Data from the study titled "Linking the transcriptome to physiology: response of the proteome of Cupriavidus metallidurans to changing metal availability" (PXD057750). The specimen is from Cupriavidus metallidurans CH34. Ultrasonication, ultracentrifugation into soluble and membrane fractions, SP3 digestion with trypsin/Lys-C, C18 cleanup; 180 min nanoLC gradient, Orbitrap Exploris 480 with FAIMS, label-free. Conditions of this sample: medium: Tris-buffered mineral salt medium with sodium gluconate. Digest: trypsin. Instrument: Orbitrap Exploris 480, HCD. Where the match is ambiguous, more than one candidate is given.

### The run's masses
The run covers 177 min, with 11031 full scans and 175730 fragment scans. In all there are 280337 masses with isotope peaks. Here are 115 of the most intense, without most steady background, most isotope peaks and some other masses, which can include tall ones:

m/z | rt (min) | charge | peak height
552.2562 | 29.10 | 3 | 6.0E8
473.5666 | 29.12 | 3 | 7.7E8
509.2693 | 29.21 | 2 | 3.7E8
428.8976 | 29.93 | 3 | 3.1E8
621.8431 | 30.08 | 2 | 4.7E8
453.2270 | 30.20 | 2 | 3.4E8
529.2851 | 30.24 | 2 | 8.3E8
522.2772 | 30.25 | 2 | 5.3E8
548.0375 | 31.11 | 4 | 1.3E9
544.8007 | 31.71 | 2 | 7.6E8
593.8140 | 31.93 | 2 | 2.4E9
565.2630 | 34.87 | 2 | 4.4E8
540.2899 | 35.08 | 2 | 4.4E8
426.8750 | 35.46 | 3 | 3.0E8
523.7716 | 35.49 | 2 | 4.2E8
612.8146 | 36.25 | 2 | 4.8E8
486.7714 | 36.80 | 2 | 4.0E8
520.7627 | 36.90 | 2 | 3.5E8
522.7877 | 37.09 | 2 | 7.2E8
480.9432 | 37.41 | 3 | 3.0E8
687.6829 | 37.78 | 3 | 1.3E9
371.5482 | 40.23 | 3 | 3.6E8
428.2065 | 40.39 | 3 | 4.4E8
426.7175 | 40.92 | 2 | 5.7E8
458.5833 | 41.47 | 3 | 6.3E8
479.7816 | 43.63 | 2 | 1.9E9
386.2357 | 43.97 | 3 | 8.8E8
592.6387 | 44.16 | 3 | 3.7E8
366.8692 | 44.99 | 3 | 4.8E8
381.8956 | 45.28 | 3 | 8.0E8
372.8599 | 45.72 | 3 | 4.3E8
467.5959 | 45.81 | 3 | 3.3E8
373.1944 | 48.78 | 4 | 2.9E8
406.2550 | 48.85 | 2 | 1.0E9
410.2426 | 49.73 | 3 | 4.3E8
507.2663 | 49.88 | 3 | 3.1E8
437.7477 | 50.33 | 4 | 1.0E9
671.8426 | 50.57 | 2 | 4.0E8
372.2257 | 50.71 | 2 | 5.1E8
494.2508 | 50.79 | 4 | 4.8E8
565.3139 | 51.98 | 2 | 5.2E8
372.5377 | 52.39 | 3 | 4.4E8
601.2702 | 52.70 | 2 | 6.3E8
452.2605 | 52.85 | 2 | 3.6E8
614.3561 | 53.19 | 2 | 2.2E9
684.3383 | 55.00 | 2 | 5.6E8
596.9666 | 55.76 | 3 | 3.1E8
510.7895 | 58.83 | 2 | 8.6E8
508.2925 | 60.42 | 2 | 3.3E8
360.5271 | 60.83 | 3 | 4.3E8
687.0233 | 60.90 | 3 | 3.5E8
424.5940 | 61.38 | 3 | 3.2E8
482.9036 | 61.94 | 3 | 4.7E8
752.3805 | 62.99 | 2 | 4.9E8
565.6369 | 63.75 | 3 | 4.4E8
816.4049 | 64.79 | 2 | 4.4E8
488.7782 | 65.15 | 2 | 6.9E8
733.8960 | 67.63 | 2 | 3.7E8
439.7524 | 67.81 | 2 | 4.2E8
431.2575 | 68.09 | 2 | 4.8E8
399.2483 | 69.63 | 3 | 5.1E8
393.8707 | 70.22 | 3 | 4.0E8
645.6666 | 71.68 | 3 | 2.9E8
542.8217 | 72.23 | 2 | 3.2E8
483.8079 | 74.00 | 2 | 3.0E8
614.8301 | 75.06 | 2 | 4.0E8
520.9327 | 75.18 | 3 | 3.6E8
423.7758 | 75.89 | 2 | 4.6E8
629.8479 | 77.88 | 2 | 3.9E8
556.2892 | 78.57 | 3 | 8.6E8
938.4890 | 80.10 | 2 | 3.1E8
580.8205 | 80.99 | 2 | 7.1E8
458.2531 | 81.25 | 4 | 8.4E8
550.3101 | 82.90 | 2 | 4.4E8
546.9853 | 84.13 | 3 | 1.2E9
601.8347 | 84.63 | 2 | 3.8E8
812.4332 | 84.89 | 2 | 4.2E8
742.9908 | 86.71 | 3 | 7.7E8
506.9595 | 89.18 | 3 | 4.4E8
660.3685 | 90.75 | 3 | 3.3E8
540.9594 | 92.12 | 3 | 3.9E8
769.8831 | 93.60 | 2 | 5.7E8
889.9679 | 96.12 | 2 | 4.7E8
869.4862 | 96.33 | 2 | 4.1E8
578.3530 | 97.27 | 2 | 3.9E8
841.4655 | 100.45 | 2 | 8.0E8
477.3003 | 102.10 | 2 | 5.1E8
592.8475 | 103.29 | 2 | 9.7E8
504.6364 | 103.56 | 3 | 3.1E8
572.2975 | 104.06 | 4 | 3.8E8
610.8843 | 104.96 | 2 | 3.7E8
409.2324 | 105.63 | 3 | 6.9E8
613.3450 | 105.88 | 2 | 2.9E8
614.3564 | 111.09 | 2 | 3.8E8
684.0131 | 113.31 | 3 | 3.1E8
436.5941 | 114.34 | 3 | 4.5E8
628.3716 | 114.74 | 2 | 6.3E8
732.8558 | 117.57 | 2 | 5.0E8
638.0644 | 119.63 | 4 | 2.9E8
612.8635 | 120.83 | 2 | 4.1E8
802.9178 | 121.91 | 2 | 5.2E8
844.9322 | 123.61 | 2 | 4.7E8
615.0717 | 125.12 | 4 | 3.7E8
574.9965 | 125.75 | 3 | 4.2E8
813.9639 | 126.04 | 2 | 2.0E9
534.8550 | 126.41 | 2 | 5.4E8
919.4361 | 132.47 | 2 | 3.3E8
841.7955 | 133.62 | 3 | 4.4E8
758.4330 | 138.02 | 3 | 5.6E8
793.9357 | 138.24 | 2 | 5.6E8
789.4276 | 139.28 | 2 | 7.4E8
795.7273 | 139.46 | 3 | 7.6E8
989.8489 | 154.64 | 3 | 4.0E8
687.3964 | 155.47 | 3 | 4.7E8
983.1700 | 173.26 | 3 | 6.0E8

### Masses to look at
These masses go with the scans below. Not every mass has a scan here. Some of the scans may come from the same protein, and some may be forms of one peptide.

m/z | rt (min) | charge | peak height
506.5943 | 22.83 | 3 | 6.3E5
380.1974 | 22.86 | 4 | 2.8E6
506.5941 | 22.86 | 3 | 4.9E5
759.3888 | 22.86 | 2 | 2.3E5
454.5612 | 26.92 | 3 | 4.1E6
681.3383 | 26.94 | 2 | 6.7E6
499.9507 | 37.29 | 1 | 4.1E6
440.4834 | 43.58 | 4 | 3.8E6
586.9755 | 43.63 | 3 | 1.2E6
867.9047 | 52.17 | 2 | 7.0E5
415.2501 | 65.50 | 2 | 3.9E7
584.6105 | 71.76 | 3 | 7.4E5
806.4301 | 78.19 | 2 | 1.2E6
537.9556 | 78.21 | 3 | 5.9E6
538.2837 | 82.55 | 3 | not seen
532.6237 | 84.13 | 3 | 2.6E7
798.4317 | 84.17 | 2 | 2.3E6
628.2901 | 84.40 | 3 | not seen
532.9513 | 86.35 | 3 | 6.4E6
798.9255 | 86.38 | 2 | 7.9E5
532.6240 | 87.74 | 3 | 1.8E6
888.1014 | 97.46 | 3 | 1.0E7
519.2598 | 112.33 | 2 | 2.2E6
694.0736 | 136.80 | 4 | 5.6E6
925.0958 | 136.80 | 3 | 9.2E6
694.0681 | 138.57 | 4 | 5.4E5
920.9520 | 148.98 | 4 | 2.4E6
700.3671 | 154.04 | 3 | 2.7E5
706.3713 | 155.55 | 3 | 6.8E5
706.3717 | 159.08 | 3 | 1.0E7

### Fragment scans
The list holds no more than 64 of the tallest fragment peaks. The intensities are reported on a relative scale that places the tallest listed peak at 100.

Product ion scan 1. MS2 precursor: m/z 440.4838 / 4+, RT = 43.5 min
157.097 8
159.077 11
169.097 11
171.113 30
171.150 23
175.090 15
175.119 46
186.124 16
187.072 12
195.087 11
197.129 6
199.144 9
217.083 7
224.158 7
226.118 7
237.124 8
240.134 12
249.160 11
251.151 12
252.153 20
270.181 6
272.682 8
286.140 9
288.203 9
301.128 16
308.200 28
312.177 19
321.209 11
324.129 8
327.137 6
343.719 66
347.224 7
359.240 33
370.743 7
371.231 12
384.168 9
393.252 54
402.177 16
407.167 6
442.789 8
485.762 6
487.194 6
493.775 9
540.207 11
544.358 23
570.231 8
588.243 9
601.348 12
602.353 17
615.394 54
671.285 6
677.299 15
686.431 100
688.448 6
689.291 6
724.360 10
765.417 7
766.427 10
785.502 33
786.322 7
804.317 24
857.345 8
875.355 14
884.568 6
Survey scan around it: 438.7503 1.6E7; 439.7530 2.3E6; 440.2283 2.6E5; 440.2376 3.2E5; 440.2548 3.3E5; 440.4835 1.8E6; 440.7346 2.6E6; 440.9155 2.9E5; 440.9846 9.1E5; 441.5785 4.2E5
Best candidate: TYHGETDAVVAAK[+57.0215]ALR
How sure: 90%
Source protein: Triosephosphate isomerase (cbbJ2, Q1LPW5)
Fragment assignments: y1 (175.119) | y2 (288.203) | y3 (359.240) | y4 (544.358) | y4++ (272.682) | y5 (615.394) | y5++ (308.200) | y6 (686.431) | y6++ (343.719) | y7 (785.502) | y7++ (393.252) | y8 (884.568) | y8++ (442.789) | b3 (402.177) | b5 (588.243) | b6 (689.291) | b7 (804.317) | b8 (875.355) | b3-H2O (384.168) | b5-H2O (570.231) | b6-H2O (671.285) | b8-H2O (857.345) | a2 (237.124) | internal GE-CO (159.077) | internal AV (171.113) | internal VV-CO (171.150) | internal GE (187.072) | internal HG (195.087) | internal VV (199.144) | internal TD (217.083) | internal AVV (270.181) | internal DAV (286.140) | internal YH (301.128) | internal HGE (324.129) | internal YHGE (487.194)

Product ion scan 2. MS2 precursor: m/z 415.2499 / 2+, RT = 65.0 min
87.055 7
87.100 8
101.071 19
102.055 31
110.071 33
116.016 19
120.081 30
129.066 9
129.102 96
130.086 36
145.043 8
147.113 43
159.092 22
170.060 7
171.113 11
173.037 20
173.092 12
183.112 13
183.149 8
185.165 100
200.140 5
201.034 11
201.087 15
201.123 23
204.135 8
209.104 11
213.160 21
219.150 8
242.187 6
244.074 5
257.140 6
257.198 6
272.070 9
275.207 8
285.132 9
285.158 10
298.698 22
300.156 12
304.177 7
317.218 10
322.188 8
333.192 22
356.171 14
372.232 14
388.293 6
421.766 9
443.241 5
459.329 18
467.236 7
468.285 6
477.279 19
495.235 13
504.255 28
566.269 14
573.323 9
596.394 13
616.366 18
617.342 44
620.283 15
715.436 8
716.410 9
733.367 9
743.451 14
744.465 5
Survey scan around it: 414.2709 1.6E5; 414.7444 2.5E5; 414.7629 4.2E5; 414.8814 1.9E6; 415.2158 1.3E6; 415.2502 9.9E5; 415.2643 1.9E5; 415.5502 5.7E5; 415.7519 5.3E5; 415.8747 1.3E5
Best candidate: LVIGNWK
How sure: 98%
Source protein: Triosephosphate isomerase (cbbJ2, Q1LPW5)
Fragment assignments: y1 (147.113) | y2 (333.192) | y4 (504.255) | y5 (617.342) | y6 (716.410) | b2 (213.160) | y1-H2O (129.102) | y1-NH3 (130.086) | a2 (185.165) | internal IGN (285.158) | immonium N (87.055) | immonium W (159.092)

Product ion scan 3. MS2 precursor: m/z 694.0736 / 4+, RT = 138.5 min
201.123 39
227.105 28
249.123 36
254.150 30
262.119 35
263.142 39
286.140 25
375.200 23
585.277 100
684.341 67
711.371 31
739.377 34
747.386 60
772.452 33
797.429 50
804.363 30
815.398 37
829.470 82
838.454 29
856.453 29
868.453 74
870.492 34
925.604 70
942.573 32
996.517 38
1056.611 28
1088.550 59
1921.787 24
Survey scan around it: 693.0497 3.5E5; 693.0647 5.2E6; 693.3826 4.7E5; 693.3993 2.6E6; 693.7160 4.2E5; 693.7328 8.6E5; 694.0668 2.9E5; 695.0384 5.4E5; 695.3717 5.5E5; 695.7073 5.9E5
Best candidate: GAFTGEVAASMLGEFGC[+57.0215]GYALVGHSER
How sure: 60%
Source protein: Triosephosphate isomerase (cbbJ2, Q1LPW5), if the peptide is right
Fragment assignments: y5 (585.277) | y6 (684.341) | y7 (797.429) | y8 (868.453) | y10 (1088.550) | internal GEV (286.140)

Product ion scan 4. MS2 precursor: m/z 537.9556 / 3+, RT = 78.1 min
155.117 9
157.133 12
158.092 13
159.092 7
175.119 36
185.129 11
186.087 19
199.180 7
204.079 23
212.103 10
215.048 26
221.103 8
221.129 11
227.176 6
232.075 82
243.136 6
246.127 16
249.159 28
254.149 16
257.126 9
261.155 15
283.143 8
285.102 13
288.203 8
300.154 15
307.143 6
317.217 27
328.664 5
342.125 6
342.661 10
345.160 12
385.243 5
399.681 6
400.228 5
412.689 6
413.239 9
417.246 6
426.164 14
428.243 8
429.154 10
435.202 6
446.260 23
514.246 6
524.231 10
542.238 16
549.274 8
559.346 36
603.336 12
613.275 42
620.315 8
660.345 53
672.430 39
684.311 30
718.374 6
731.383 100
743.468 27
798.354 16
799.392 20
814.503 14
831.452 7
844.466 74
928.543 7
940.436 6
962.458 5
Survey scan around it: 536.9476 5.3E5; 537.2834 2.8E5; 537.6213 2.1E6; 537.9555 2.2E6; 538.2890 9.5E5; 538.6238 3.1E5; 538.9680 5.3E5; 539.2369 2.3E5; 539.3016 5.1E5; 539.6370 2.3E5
Best candidate: M[+15.9949]HGSLAANAALLEGIK
How sure: 99%
Source protein: Triosephosphate isomerase (cbbJ2, Q1LPW5)
Fragment assignments: y3 (317.217) | y4 (446.260) | y5 (559.346) | y6 (672.430) | y7 (743.468) | y8 (814.503) | y9 (928.543) | b2 (285.102) | b3 (342.125) | b4 (429.154) | b5 (542.238) | b6 (613.275) | b6++ (307.143) | b7 (684.311) | b7++ (342.661) | b8 (798.354) | b8++ (399.681) | b9++ (435.202) | b10 (940.436) | y4-H2O (428.243) | b2-CH4SO (221.103) | b5-H2O (524.231) | b6-CH4SO (549.274) | b7-CH4SO (620.315) | a5 (514.246) | internal AAN (257.126) | internal LEG (300.154) | internal LLEG (413.239)
Likely co-fragmented peptide: AC[+57.0215]IAGWLER (2+), giving y1 (175.119) | b2 (232.075) | b3 (345.160) | y3 (417.246) | y5 (660.345) | y6 (731.383) | y7 (844.466)

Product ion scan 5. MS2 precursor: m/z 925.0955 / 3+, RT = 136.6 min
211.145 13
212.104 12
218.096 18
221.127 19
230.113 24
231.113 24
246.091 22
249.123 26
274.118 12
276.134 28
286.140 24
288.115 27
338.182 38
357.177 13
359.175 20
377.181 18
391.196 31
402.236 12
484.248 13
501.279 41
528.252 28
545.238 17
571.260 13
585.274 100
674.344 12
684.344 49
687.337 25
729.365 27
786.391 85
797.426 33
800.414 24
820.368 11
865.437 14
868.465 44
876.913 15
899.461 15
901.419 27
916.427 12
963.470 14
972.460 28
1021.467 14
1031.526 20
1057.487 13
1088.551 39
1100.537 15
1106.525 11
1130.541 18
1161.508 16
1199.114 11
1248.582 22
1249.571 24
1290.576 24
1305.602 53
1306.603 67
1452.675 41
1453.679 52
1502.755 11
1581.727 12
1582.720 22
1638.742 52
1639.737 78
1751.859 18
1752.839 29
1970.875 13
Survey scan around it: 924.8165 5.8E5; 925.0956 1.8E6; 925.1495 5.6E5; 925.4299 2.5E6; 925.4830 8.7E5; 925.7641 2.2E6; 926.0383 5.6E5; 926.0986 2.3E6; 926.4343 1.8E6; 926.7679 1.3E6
Best candidate: GAFTGEVAASMLGEFGC[+57.0215]GYALVGHSER
How sure: 99%
Source protein: Triosephosphate isomerase (cbbJ2, Q1LPW5)
Fragment assignments: y3 (391.196) | y4 (528.252) | y5 (585.274) | y6 (684.344) | y7 (797.426) | y8 (868.465) | y9 (1031.526) | y10 (1088.551) | y11 (1248.582) | y12 (1305.602) | y13 (1452.675) | y14 (1581.727) | y15 (1638.742) | y24++ (1249.571) | b3 (276.134) | b4 (377.181) | b4-H2O (359.175) | b6-H2O (545.238) | b9-H2O (786.391) | internal AAS-H2O (212.104) | internal FT-CO (221.127) | internal AAS (230.113) | internal FT-H2O (231.113) | internal FT (249.123) | internal GEV (286.140) | internal GEVA (357.177) | y12 isotope (1306.603) | y13 isotope (1453.679) | y14 isotope (1582.720) | y15 isotope (1639.737)

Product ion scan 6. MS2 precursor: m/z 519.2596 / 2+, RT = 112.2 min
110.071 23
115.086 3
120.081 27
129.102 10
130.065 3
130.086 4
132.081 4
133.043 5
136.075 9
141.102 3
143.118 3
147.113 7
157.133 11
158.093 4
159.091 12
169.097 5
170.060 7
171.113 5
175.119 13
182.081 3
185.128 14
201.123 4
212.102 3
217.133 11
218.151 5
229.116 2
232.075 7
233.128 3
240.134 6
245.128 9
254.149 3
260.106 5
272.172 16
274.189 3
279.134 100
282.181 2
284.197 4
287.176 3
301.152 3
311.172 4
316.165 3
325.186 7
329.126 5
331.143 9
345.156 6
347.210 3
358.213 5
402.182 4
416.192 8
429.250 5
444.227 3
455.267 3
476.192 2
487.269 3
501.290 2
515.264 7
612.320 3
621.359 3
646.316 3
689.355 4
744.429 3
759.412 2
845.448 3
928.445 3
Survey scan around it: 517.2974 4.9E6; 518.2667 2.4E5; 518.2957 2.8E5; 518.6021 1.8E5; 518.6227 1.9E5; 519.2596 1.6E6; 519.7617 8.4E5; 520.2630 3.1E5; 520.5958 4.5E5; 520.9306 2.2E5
Best candidate: LAVC[+57.0215]APFPY
How sure: 99%
Source protein: Triosephosphate isomerase (cbbJ2, Q1LPW5)
Fragment assignments: y1 (182.081) | y2 (279.134) | b2 (185.128) | b3 (284.197) | b4 (444.227) | b5 (515.264) | b6 (612.320) | a2 (157.133) | a5 (487.269) | internal APF (316.165) | internal C[+57.0215]AP (329.126) | internal AVC[+57.0215] (331.143) | internal AVC[+57.0215]A (402.182) | internal C[+57.0215]APF (476.192) | immonium F (120.081) | immonium C(cam) (133.043) | immonium Y (136.075)

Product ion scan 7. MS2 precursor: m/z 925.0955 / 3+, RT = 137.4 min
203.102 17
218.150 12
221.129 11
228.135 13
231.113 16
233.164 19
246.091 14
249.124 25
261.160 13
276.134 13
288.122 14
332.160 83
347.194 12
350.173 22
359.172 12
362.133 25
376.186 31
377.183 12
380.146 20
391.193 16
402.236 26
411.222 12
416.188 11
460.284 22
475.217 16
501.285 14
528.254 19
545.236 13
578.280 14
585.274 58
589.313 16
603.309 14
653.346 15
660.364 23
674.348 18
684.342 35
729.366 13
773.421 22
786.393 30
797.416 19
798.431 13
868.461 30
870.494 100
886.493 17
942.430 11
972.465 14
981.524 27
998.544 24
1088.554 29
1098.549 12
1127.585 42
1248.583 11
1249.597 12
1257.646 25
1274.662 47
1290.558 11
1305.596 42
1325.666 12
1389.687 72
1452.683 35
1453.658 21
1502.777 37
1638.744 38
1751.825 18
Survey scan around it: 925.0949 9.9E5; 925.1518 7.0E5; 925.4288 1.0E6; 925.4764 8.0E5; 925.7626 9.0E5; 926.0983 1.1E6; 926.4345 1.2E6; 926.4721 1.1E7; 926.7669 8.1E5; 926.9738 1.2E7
Same precursor as scan 5. The peaks in common include that scan's y7, y8, y10, y11, y12, y13, y15 and y24++.
Best candidate: GAFTGEVAASMLGEFGC[+57.0215]GYALVGHSER
How sure: 99%
Source protein: Triosephosphate isomerase (cbbJ2, Q1LPW5)
Fragment assignments: y3 (391.193) | y4 (528.254) | y5 (585.274) | y6 (684.342) | y7 (797.416) | y8 (868.461) | y10 (1088.554) | y11 (1248.583) | y12 (1305.596) | y13 (1452.683) | y15 (1638.744) | y16 (1751.825) | y24++ (1249.597) | b3 (276.134) | b4 (377.183) | b4-H2O (359.172) | b5-H2O (416.188) | b6-H2O (545.236) | b9-H2O (786.393) | internal TGE (288.122)

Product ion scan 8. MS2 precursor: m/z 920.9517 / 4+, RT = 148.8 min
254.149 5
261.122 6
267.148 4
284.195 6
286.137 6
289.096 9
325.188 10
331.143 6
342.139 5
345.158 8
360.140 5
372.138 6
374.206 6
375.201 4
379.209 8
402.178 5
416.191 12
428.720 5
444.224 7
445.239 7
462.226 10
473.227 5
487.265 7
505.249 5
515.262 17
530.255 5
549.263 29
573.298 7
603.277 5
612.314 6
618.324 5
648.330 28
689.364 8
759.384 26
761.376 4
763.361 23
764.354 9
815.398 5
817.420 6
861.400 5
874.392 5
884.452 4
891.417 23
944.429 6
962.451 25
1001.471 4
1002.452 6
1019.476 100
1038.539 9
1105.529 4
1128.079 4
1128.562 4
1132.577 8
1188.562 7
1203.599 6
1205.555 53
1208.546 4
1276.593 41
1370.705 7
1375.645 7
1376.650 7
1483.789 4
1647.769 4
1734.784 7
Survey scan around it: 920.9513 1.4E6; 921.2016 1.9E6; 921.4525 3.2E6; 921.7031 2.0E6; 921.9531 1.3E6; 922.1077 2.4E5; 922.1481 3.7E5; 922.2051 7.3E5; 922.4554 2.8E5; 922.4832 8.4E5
Relative to scan 6, the neutral mass is about 2643.27 Da heavier. The peaks in common include that scan's b3, b4, b5 and b6.
Best candidate: LAVC[+57.0215]APFPYLAQC[+57.0215]QTLLSGSQVAWGAQDVSSEAR
How sure: 99%
Source protein: Triosephosphate isomerase (cbbJ2, Q1LPW5)
Fragment assignments: y3 (375.201) | y4 (462.226) | y5 (549.263) | y6 (648.330) | y7 (763.361) | y8 (891.417) | y9 (962.451) | y10 (1019.476) | y11 (1205.555) | y11++ (603.277) | y12 (1276.593) | y13 (1375.645) | y16 (1647.769) | y17 (1734.784) | b3 (284.195) | b4 (444.224) | b5 (515.262) | b6 (612.314) | b7 (759.384) | b10 (1132.577) | y8-NH3 (874.392) | y9-H2O (944.429) | y10-H2O (1001.471) | y10-NH3 (1002.452) | y16-H2O++ (815.398) | a5 (487.265) | internal PY (261.122) | internal QC[+57.0215] (289.096) | internal AVC[+57.0215] (331.143) | internal PYL (374.206) | internal AVC[+57.0215]A (402.178) | internal PYLAQ (573.298) | internal PFPYL (618.324) | internal PFPYLA (689.364) | y13 isotope (1376.650)

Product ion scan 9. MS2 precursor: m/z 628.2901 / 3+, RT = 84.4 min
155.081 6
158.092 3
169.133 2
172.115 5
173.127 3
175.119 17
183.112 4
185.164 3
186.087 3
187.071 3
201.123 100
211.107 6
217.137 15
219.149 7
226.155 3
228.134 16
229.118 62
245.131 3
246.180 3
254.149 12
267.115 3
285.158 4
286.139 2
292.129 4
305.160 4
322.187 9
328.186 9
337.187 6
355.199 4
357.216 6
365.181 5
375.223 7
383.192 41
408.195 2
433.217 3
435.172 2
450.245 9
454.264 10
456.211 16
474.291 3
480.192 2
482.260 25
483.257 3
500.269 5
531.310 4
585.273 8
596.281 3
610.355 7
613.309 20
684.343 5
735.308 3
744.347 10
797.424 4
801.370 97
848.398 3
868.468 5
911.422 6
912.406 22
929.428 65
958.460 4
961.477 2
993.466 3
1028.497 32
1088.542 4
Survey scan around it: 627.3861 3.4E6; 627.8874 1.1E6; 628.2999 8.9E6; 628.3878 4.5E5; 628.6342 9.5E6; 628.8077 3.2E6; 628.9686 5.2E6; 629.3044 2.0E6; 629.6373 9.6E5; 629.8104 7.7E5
Against scan 5, this peptide measures about 890.42 Da lighter. The peaks in common include that scan's y5, y6, y7, y8 and y10.
Best candidate: MLGEFGC[+57.0215]GYALVGHSER
How sure: 90%
Source protein: Triosephosphate isomerase (cbbJ2, Q1LPW5)
Fragment assignments: y1 (175.119) | y5 (585.273) | y6 (684.343) | y7 (797.424) | y8 (868.468) | y10 (1088.542) | b2 (245.131) | y1-NH3 (158.092) | a2 (217.137)

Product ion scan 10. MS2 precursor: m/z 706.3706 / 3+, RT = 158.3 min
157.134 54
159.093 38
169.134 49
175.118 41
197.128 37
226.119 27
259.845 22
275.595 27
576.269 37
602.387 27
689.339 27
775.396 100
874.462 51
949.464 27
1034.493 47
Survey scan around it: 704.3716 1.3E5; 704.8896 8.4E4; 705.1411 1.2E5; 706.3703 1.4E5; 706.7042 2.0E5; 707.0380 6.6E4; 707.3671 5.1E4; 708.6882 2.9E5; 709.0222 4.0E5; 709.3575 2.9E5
Best candidate: ALEFDIVPVVC[+57.0215]VGETLAER
How sure: 90%
Source protein: Triosephosphate isomerase (cbbJ2, Q1LPW5)
Fragment assignments: y1 (175.118) | y7 (775.396) | y8 (874.462) | y9 (1034.493) | b5 (576.269) | b6 (689.339) | a2 (157.134) | internal VP-CO (169.134) | internal VP (197.128)

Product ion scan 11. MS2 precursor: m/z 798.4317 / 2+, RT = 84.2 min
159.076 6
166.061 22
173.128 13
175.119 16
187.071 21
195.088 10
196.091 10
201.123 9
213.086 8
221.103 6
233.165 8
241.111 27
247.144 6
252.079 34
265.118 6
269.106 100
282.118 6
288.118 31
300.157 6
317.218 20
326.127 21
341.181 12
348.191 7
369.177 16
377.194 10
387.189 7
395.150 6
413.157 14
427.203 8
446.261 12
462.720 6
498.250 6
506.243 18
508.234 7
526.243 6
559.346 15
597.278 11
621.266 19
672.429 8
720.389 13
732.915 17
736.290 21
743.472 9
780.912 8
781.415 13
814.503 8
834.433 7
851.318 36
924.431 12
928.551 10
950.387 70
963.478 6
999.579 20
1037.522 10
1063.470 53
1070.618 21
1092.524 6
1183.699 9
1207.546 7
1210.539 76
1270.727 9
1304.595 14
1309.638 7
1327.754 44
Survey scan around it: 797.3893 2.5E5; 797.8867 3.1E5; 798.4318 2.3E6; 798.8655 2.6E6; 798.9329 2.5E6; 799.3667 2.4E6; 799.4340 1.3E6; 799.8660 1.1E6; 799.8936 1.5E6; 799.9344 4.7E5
Relative to scan 4, the neutral mass is about 16.00 Da lighter. Recurring here: that scan's y3, y4, y5, y6, y7, y8 and y9. Moved by the same mass: that scan's b2 to 269.106, b3 to 326.127, b4 to 413.157, b5 to 526.243, b6 to 597.278.
Best candidate: MHGSLAANAALLEGIK
How sure: 99%
Source protein: Triosephosphate isomerase (cbbJ2, Q1LPW5)
Fragment assignments: y3 (317.218) | y4 (446.261) | y5 (559.346) | y6 (672.429) | y7 (743.472) | y8 (814.503) | y9 (928.551) | y10 (999.579) | y11 (1070.618) | y12 (1183.699) | y13 (1270.727) | y14 (1327.754) | y15++ (732.915) | b2 (269.106) | b3 (326.127) | b4 (413.157) | b5 (526.243) | b6 (597.278) | b9++ (427.203) | b10 (924.431) | b10++ (462.720) | b11 (1037.522) | b4-H2O (395.150) | b5-H2O (508.234) | a2 (241.111) | a5 (498.250) | internal HGS (282.118) | internal LEG (300.157)
Likely co-fragmented peptide: GETVFIVDDDEAMR (2+), giving y1 (175.119) | b2 (187.071) | b3 (288.118) | y3 (377.194) | b4 (387.189) | y5 (621.266) | y6 (736.290) | y7 (851.318) | y8 (950.387) | y9 (1063.470) | y10 (1210.539)

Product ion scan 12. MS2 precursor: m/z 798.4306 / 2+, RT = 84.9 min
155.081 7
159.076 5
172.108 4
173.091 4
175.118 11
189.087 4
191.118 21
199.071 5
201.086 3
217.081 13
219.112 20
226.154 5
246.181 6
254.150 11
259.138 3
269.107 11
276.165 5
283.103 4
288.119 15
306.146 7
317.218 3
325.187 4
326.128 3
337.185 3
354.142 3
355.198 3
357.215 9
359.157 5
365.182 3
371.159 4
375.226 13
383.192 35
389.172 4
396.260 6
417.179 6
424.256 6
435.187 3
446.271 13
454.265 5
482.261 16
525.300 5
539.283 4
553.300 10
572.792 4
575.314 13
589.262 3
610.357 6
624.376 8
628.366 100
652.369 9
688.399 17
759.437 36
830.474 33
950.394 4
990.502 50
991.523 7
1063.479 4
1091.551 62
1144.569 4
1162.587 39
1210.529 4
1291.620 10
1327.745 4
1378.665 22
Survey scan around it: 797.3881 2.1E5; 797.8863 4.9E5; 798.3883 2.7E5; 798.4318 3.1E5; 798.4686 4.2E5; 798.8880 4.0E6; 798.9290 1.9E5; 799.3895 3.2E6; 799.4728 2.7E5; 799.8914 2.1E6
Best candidate: MHGSLAANAALLEGIK
How sure: 40%
Source protein: Triosephosphate isomerase (cbbJ2, Q1LPW5), if the peptide is right
Fragment assignments: y3 (317.218) | y14 (1327.745) | b2 (269.107) | b3 (326.128)

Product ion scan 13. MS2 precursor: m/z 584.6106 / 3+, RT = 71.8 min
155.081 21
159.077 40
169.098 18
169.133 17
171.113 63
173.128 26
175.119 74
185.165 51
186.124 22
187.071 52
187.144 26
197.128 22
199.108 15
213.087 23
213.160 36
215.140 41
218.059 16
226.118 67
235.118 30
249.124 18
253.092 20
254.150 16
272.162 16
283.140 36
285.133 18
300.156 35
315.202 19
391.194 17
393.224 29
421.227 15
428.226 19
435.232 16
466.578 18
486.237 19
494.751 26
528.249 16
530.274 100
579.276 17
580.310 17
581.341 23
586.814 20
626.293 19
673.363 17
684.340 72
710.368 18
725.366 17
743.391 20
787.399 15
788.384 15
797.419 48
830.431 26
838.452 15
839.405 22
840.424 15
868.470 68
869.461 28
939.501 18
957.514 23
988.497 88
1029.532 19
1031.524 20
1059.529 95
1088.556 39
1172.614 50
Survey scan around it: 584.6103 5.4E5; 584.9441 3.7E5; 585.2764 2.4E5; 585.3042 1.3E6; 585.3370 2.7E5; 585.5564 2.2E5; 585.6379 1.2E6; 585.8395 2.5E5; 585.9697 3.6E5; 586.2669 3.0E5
Compared with scan 9, this peptide measures about 131.04 Da lighter. Shared peaks include scan 9's y1, y6, y7, y8 and y10.
Best candidate: LGEFGC[+57.0215]GYALVGHSER
How sure: 99%
Source protein: Triosephosphate isomerase (cbbJ2, Q1LPW5)
Fragment assignments: y1 (175.119) | y3 (391.194) | y4 (528.249) | y6 (684.340) | y7 (797.419) | y8 (868.470) | y9 (1031.524) | y10 (1088.556) | b2 (171.113) | b3 (300.156) | b5-H2O (486.237) | a3 (272.162)

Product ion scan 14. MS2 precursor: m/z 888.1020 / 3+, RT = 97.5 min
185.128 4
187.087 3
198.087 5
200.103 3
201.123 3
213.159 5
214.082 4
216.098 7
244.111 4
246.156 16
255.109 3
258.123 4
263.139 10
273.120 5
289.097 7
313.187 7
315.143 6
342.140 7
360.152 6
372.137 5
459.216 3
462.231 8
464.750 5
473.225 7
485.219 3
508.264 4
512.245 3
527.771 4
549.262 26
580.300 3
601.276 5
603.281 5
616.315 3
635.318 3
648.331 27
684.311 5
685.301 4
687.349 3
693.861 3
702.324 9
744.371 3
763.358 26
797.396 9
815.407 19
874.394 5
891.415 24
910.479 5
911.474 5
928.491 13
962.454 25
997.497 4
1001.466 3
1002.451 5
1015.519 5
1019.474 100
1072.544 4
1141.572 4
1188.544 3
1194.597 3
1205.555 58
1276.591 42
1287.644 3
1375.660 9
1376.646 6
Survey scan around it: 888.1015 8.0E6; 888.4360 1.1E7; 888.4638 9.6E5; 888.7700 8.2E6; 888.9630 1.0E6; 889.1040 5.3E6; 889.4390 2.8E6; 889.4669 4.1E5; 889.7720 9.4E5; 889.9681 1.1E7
Compared with scan 8, this peptide measures about 1018.49 Da lighter. The peaks in common include that scan's y7, y8, y9, y10, y11, y11++, y12 and y13.
Best candidate: LAQC[+57.0215]QTLLSGSQVAWGAQDVSSEAR
How sure: 99%
Source protein: Triosephosphate isomerase (cbbJ2, Q1LPW5)
Fragment assignments: y2 (246.156) | y4 (462.231) | y5 (549.262) | y6 (648.331) | y7 (763.358) | y8 (891.415) | y9 (962.454) | y10 (1019.474) | y11 (1205.555) | y11++ (603.281) | y12 (1276.591) | y13 (1375.660) | b2 (185.128) | b3 (313.187) | b5 (601.276) | b6 (702.324) | b7 (815.407) | b8 (928.491) | b9 (1015.519) | b10 (1072.544) | b12 (1287.644) | y8-NH3 (874.394) | y10-H2O (1001.466) | y10-NH3 (1002.451) | b6-H2O (684.311) | b6-NH3 (685.301) | b7-H2O (797.396) | b8-H2O (910.479) | b8-NH3 (911.474) | b11-H2O (1141.572) | internal SQ-H2O (198.087) | internal AQ (200.103) | internal LS (201.123) | internal SQ (216.098) | internal GSQ-H2O (255.109) | internal AW (258.123) | internal GSQ (273.120) | internal QC[+57.0215] (289.097) | internal AWG (315.143) | internal SGSQ (360.152)

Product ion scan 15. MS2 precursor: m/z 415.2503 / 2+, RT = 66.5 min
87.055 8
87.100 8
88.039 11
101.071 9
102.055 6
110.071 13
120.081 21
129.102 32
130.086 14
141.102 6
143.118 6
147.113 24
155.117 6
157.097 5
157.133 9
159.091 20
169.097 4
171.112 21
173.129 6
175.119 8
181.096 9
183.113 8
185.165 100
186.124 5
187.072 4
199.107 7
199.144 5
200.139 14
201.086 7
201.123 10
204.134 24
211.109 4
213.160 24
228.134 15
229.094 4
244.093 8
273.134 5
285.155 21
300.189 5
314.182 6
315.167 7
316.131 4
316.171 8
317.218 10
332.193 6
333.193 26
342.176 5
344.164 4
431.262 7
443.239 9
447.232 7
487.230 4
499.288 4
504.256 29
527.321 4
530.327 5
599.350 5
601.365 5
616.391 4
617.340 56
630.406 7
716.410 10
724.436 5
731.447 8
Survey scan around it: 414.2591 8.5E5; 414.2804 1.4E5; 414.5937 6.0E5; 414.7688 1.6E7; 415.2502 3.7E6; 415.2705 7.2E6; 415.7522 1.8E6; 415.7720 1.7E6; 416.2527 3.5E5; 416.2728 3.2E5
The same precursor as scan 2, but 2 min later. Shared peaks include that scan's b2, y1, y2, y4, y5 and y6.
Best candidate: LVIGNWK
How sure: 99%
Source protein: Triosephosphate isomerase (cbbJ2, Q1LPW5)
Fragment assignments: y1 (147.113) | y2 (333.193) | y3 (447.232) | y4 (504.256) | y5 (617.340) | y6 (716.410) | b2 (213.160) | y1-H2O (129.102) | y1-NH3 (130.086) | y4-NH3 (487.230) | a2 (185.165) | internal IG-CO (143.118) | internal IG (171.112) | internal IGN (285.155) | immonium N (87.055) | immonium W (159.091)

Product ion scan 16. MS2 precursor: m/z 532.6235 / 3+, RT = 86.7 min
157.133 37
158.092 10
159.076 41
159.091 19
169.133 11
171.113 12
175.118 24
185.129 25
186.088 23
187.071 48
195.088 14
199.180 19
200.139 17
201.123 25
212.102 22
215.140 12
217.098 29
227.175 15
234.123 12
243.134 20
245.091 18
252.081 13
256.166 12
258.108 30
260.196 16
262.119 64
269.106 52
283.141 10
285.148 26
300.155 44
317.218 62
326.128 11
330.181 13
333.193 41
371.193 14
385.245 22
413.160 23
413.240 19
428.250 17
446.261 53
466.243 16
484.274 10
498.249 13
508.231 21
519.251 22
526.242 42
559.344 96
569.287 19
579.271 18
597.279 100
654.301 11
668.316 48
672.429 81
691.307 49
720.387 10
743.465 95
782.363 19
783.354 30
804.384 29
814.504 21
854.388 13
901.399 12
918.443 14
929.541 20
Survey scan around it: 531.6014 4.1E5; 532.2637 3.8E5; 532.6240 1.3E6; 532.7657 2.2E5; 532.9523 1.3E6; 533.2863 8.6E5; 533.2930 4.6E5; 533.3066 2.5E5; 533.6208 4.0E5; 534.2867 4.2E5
Same neutral mass as scan 11, in a different charge state, but 2 min later. Shared peaks include that scan's b5, b6, y3, y4, y5, y6, y7 and y8.
Best candidate: MHGSLAANAALLEGIK
How sure: 99%
Source protein: Triosephosphate isomerase (cbbJ2, Q1LPW5)
Fragment assignments: y2 (260.196) | y3 (317.218) | y4 (446.261) | y5 (559.344) | y6 (672.429) | y7 (743.465) | y8 (814.504) | b2 (269.106) | b3 (326.128) | b4 (413.160) | b5 (526.242) | b6 (597.279) | b7 (668.316) | b8 (782.363) | y4-H2O (428.250) | b5-H2O (508.231) | b6-H2O (579.271) | a5 (498.249) | a6 (569.287) | internal LA-CO (157.133) | internal AN-CO (158.092) | internal EG-CO (159.076) | internal GI (171.113) | internal LA (185.129) | internal AN (186.088) | internal EG (187.071) | internal HG (195.088) | internal LL-CO (199.180) | internal SL (201.123) | internal LE-CO (215.140) | internal LL (227.175) | internal LE (243.134) | internal LAA (256.166) | internal LEG (300.155) | internal LLEG (413.240)

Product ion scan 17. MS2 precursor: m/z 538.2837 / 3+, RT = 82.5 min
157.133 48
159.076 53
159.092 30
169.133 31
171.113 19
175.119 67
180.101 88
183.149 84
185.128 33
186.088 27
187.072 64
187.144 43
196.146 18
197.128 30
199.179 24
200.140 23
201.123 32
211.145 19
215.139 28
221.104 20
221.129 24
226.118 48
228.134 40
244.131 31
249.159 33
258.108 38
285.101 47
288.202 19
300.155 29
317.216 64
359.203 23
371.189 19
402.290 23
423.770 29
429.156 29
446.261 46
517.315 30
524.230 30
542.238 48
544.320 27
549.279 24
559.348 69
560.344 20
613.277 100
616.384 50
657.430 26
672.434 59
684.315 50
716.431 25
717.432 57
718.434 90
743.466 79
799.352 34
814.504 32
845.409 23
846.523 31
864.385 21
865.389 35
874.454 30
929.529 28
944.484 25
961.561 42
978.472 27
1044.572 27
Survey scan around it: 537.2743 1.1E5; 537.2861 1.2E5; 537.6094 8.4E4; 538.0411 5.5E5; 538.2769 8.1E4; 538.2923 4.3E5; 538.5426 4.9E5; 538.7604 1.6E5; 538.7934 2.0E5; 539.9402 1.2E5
Against scan 4, the neutral mass is about 0.98 Da heavier. The peaks in common include scan 4's b6, b7, y3, y4, y5, y6, y7 and y8. Moved by the same mass: that scan's b8 to 799.352, y9 to 929.529.
Best candidate: M[+15.9949]HGSLAAN[+0.9840]AALLEGIK
How sure: 90%
Source protein: Triosephosphate isomerase (cbbJ2, Q1LPW5)
Fragment assignments: y3 (317.216) | y4 (446.261) | y5 (559.348) | y6 (672.434) | y7 (743.466) | y8 (814.504) | y9 (929.529) | b2 (285.101) | b4 (429.156) | b5 (542.238) | b6 (613.277) | b7 (684.315) | b8 (799.352) | b2-CH4SO (221.104) | b5-H2O (524.230) | b6-CH4SO (549.279) | internal AAN[+0.9840] (258.108) | internal LEG (300.155)

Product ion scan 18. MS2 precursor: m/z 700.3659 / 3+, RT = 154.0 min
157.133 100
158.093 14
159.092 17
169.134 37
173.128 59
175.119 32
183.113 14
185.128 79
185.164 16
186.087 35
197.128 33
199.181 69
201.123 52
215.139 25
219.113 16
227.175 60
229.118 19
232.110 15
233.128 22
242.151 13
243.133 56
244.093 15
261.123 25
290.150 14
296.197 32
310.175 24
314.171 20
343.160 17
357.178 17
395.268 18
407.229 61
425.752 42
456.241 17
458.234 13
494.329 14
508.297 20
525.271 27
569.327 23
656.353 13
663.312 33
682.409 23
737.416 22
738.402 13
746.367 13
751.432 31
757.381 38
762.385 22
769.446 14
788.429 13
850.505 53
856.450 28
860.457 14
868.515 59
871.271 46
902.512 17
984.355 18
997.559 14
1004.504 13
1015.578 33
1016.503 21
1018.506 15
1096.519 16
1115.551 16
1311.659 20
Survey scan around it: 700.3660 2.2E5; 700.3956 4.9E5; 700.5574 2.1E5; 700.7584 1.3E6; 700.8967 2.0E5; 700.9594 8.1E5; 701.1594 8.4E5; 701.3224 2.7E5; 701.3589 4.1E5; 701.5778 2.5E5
Best candidate: ALEFDIVPVVC[+57.0215]VGET[-18.0106]LAER
How sure: 20%
Alternative assignments: ALEFDIVPVVC[+57.0215]VGE[-18.0106]TLAER, probability 10%; ALEFDIVPVVC[+57.0215]VGETLAE[-18.0106]R, probability 5%
Same sequence; the site is what is uncertain.
Source protein: Triosephosphate isomerase (cbbJ2, Q1LPW5), if the peptide is right
Fragment assignments for the leading candidate: y1 (175.119) | y7 (757.381) | y8 (856.450) | y10 (1115.551) | y12 (1311.659) | b2 (185.128) | b3 (314.171) | b7 (788.429) | y1-NH3 (158.093) | a2 (157.133) | internal VPV (296.197) | internal VPVV (395.268)

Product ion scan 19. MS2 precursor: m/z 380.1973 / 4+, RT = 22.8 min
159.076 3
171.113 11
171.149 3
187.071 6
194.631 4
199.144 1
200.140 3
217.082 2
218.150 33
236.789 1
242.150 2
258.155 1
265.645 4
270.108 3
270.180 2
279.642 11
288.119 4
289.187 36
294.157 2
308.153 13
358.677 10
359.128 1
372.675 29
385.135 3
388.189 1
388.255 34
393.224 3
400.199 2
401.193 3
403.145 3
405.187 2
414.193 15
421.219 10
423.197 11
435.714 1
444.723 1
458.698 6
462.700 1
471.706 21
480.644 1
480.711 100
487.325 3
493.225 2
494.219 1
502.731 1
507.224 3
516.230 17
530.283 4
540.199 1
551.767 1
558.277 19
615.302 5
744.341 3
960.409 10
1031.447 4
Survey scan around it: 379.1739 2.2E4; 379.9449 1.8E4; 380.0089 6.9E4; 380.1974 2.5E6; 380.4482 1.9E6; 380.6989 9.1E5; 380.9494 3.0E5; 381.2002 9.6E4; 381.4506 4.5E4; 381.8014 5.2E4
Best candidate: RTYHGETDAVVAAK
How sure: 99%
Source protein: Triosephosphate isomerase (cbbJ2, Q1LPW5)
Fragment assignments: y2 (218.150) | y3 (289.187) | y4 (388.255) | y4++ (194.631) | y5 (487.325) | b2 (258.155) | b3 (421.219) | b4 (558.277) | b4++ (279.642) | b5 (615.302) | b5++ (308.153) | b6 (744.341) | b6++ (372.675) | b7++ (423.197) | b8 (960.409) | b8++ (480.711) | b9 (1031.447) | b9++ (516.230) | y2-H2O (200.140) | b7-H2O++ (414.193) | b8-H2O++ (471.706) | b9-H2O++ (507.224) | a3 (393.224) | a4 (530.283) | internal GE-CO (159.076) | internal AV (171.113) | internal VV-CO (171.149) | internal GE (187.071) | internal VV (199.144) | internal TD (217.082) | internal VAA (242.150) | internal GET-H2O (270.108) | internal AVV (270.180) | internal GET (288.119) | internal GETD (403.145)

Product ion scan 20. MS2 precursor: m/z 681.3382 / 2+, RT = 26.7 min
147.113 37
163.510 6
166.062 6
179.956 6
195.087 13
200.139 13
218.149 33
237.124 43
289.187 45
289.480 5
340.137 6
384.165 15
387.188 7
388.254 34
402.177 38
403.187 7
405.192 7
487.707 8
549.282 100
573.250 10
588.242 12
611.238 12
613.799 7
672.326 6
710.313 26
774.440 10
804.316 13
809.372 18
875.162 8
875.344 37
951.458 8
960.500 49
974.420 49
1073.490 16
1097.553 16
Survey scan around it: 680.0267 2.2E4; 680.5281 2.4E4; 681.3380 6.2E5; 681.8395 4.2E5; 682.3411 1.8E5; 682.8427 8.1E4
Against scan 19, this peptide measures about 156.10 Da lighter. Recurring here: scan 19's y2, y3 and y4. Moved by the same mass: scan 19's b4 to 402.177 (b3 here), b6 to 588.242 (b5 here), b8 to 804.316 (b7 here), b9 to 875.344 (b8 here).
Best candidate: TYHGETDAVVAAK
How sure: 99%
Source protein: Triosephosphate isomerase (cbbJ2, Q1LPW5)
Fragment assignments: y1 (147.113) | y2 (218.149) | y3 (289.187) | y4 (388.254) | y8 (774.440) | y10 (960.500) | y11 (1097.553) | y11++ (549.282) | b3 (402.177) | b5 (588.242) | b7 (804.316) | b8 (875.344) | b9 (974.420) | b9++ (487.707) | b10 (1073.490) | y2-H2O (200.139) | b3-H2O (384.165) | a2 (237.124) | parent-H2O++ (672.326) | internal HG (195.087) | internal TDAV (387.188)

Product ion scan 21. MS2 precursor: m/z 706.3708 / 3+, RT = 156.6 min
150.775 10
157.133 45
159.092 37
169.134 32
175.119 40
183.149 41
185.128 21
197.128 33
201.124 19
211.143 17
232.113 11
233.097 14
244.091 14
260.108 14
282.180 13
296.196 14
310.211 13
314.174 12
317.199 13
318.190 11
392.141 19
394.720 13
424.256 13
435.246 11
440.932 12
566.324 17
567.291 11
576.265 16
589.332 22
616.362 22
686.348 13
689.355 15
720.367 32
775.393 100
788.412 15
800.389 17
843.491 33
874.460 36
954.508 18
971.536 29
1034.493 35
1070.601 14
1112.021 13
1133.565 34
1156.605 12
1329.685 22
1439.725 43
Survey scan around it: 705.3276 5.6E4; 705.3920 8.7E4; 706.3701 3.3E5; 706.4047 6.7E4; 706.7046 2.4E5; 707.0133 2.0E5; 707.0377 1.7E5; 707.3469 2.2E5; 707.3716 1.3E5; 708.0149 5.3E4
Same precursor as scan 10, but 2 min earlier. The peaks in common include scan 10's b5, b6, y1, y7, y8 and y9.
Best candidate: ALEFDIVPVVC[+57.0215]VGETLAER
How sure: 99%
Source protein: Triosephosphate isomerase (cbbJ2, Q1LPW5)
Fragment assignments: y1 (175.119) | y5 (589.332) | y7 (775.393) | y8 (874.460) | y9 (1034.493) | y10 (1133.565) | y10++ (567.291) | y12 (1329.685) | b2 (185.128) | b3 (314.174) | b5 (576.265) | b6 (689.355) | b7 (788.412) | a2 (157.133) | internal VPV (296.196) | internal IVP (310.211)

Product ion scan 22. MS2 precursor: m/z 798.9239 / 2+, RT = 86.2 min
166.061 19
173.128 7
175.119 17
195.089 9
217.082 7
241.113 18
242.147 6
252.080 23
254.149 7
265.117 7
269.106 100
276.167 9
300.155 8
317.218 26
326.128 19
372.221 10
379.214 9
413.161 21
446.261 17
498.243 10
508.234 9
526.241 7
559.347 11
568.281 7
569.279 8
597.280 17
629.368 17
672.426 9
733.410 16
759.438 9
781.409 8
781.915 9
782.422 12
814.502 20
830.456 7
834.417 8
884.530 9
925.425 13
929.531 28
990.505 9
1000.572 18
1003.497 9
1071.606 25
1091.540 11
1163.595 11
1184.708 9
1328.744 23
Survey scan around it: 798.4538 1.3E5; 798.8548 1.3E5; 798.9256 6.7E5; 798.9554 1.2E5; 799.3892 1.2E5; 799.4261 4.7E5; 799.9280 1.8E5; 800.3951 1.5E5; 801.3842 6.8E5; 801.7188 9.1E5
Against scan 11, the neutral mass is about 0.98 Da heavier. Shared peaks include scan 11's b4, b5, b6, y3, y4, y5, y6 and y8. Shifted by that mass: that scan's b10 to 925.425, y9 to 929.531, y10 to 1000.572, y11 to 1071.606, y12 to 1184.708.
Best candidate: MHGSLAAN[+0.9840]AALLEGIK
How sure: 99%
Source protein: Triosephosphate isomerase (cbbJ2, Q1LPW5)
Fragment assignments: y3 (317.218) | y4 (446.261) | y5 (559.347) | y6 (672.426) | y8 (814.502) | y9 (929.531) | y10 (1000.572) | y11 (1071.606) | y12 (1184.708) | y14 (1328.744) | y15++ (733.410) | b2 (269.106) | b3 (326.128) | b4 (413.161) | b5 (526.241) | b6 (597.280) | b10 (925.425) | b5-H2O (508.234) | a2 (241.113) | internal HG (195.089) | internal LEG (300.155)

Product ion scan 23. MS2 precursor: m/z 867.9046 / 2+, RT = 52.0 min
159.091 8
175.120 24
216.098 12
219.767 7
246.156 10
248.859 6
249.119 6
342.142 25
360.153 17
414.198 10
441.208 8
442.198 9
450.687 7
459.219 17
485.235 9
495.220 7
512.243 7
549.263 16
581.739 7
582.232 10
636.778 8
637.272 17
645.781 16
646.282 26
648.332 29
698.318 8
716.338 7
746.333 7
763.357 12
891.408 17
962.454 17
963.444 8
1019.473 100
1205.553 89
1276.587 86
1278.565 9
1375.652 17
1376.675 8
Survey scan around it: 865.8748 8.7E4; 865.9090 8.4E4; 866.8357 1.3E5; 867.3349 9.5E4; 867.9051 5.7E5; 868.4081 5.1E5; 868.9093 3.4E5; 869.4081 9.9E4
Against scan 14, this peptide measures about 927.49 Da lighter. Recurring here: scan 14's y6, y7, y8, y9, y10, y11, y12 and y13. Shifted by that mass: that scan's b12 to 360.153 (b4 here).
Best candidate: SGSQVAWGAQDVSSEAR
How sure: 99%
Source protein: Triosephosphate isomerase (cbbJ2, Q1LPW5)
Fragment assignments: y1 (175.120) | y2 (246.156) | y5 (549.263) | y6 (648.332) | y7 (763.357) | y8 (891.408) | y9 (962.454) | y10 (1019.473) | y11 (1205.553) | y12 (1276.587) | y13 (1375.652) | b4 (360.153) | b5 (459.219) | b7 (716.338) | y7-NH3 (746.333) | b4-H2O (342.142) | b5-H2O (441.208) | b5-NH3 (442.198) | b6-H2O (512.243) | b7-H2O (698.318) | internal SQ (216.098) | internal AQDV (414.198) | immonium W (159.091)

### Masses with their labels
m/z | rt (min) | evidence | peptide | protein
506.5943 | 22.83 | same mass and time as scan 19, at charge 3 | RTYHGETDAVVAAK | cbbJ2
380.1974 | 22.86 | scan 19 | RTYHGETDAVVAAK | cbbJ2
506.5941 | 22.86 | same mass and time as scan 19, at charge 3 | RTYHGETDAVVAAK | cbbJ2
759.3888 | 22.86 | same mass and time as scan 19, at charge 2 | RTYHGETDAVVAAK | cbbJ2
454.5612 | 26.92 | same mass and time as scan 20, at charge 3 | TYHGETDAVVAAK | cbbJ2
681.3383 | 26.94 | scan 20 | TYHGETDAVVAAK | cbbJ2
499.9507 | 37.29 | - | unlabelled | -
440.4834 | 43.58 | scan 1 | TYHGETDAVVAAK[+57.0215]ALR | cbbJ2
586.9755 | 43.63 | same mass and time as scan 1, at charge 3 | TYHGETDAVVAAK[+57.0215]ALR | cbbJ2
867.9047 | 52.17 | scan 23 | SGSQVAWGAQDVSSEAR | cbbJ2
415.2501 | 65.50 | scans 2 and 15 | LVIGNWK | cbbJ2
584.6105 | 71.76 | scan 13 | LGEFGC[+57.0215]GYALVGHSER | cbbJ2
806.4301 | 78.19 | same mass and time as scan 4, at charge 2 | M[+15.9949]HGSLAANAALLEGIK | cbbJ2
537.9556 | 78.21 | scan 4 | M[+15.9949]HGSLAANAALLEGIK | cbbJ2
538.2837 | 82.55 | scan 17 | M[+15.9949]HGSLAAN[+0.9840]AALLEGIK | cbbJ2
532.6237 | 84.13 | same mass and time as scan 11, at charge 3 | MHGSLAANAALLEGIK | cbbJ2
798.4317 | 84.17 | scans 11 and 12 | MHGSLAANAALLEGIK | cbbJ2
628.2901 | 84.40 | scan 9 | MLGEFGC[+57.0215]GYALVGHSER | cbbJ2
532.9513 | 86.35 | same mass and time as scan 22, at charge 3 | MHGSLAAN[+0.9840]AALLEGIK | cbbJ2
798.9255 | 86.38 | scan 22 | MHGSLAAN[+0.9840]AALLEGIK | cbbJ2
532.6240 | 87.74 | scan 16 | MHGSLAANAALLEGIK | cbbJ2
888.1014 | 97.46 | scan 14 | LAQC[+57.0215]QTLLSGSQVAWGAQDVSSEAR | cbbJ2
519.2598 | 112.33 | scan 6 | LAVC[+57.0215]APFPY | cbbJ2
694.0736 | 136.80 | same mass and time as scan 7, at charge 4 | GAFTGEVAASMLGEFGC[+57.0215]GYALVGHSER | cbbJ2
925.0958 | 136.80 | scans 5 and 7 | GAFTGEVAASMLGEFGC[+57.0215]GYALVGHSER | cbbJ2
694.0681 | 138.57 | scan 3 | GAFTGEVAASMLGEFGC[+57.0215]GYALVGHSER (uncertain) | cbbJ2, if the peptide is right
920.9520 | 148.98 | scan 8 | LAVC[+57.0215]APFPYLAQC[+57.0215]QTLLSGSQVAWGAQDVSSEAR | cbbJ2
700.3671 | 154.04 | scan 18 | ALEFDIVPVVC[+57.0215]VGET[-18.0106]LAER (only a guess) | cbbJ2, if the peptide is right
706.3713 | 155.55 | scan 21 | ALEFDIVPVVC[+57.0215]VGETLAER | cbbJ2
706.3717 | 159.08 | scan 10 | ALEFDIVPVVC[+57.0215]VGETLAER | cbbJ2

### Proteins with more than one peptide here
- Scans 1, 2, 4, 5, 6, 7, 8, 9, 10, 11, 13, 14, 15, 16, 17, 19, 20, 21, 22 and 23: 13 peptides of Triosephosphate isomerase (cbbJ2, Q1LPW5). These scans cover residues 5-27 and 35-131 of its 245 residues. Scans 3, 12 and 18 may belong here too.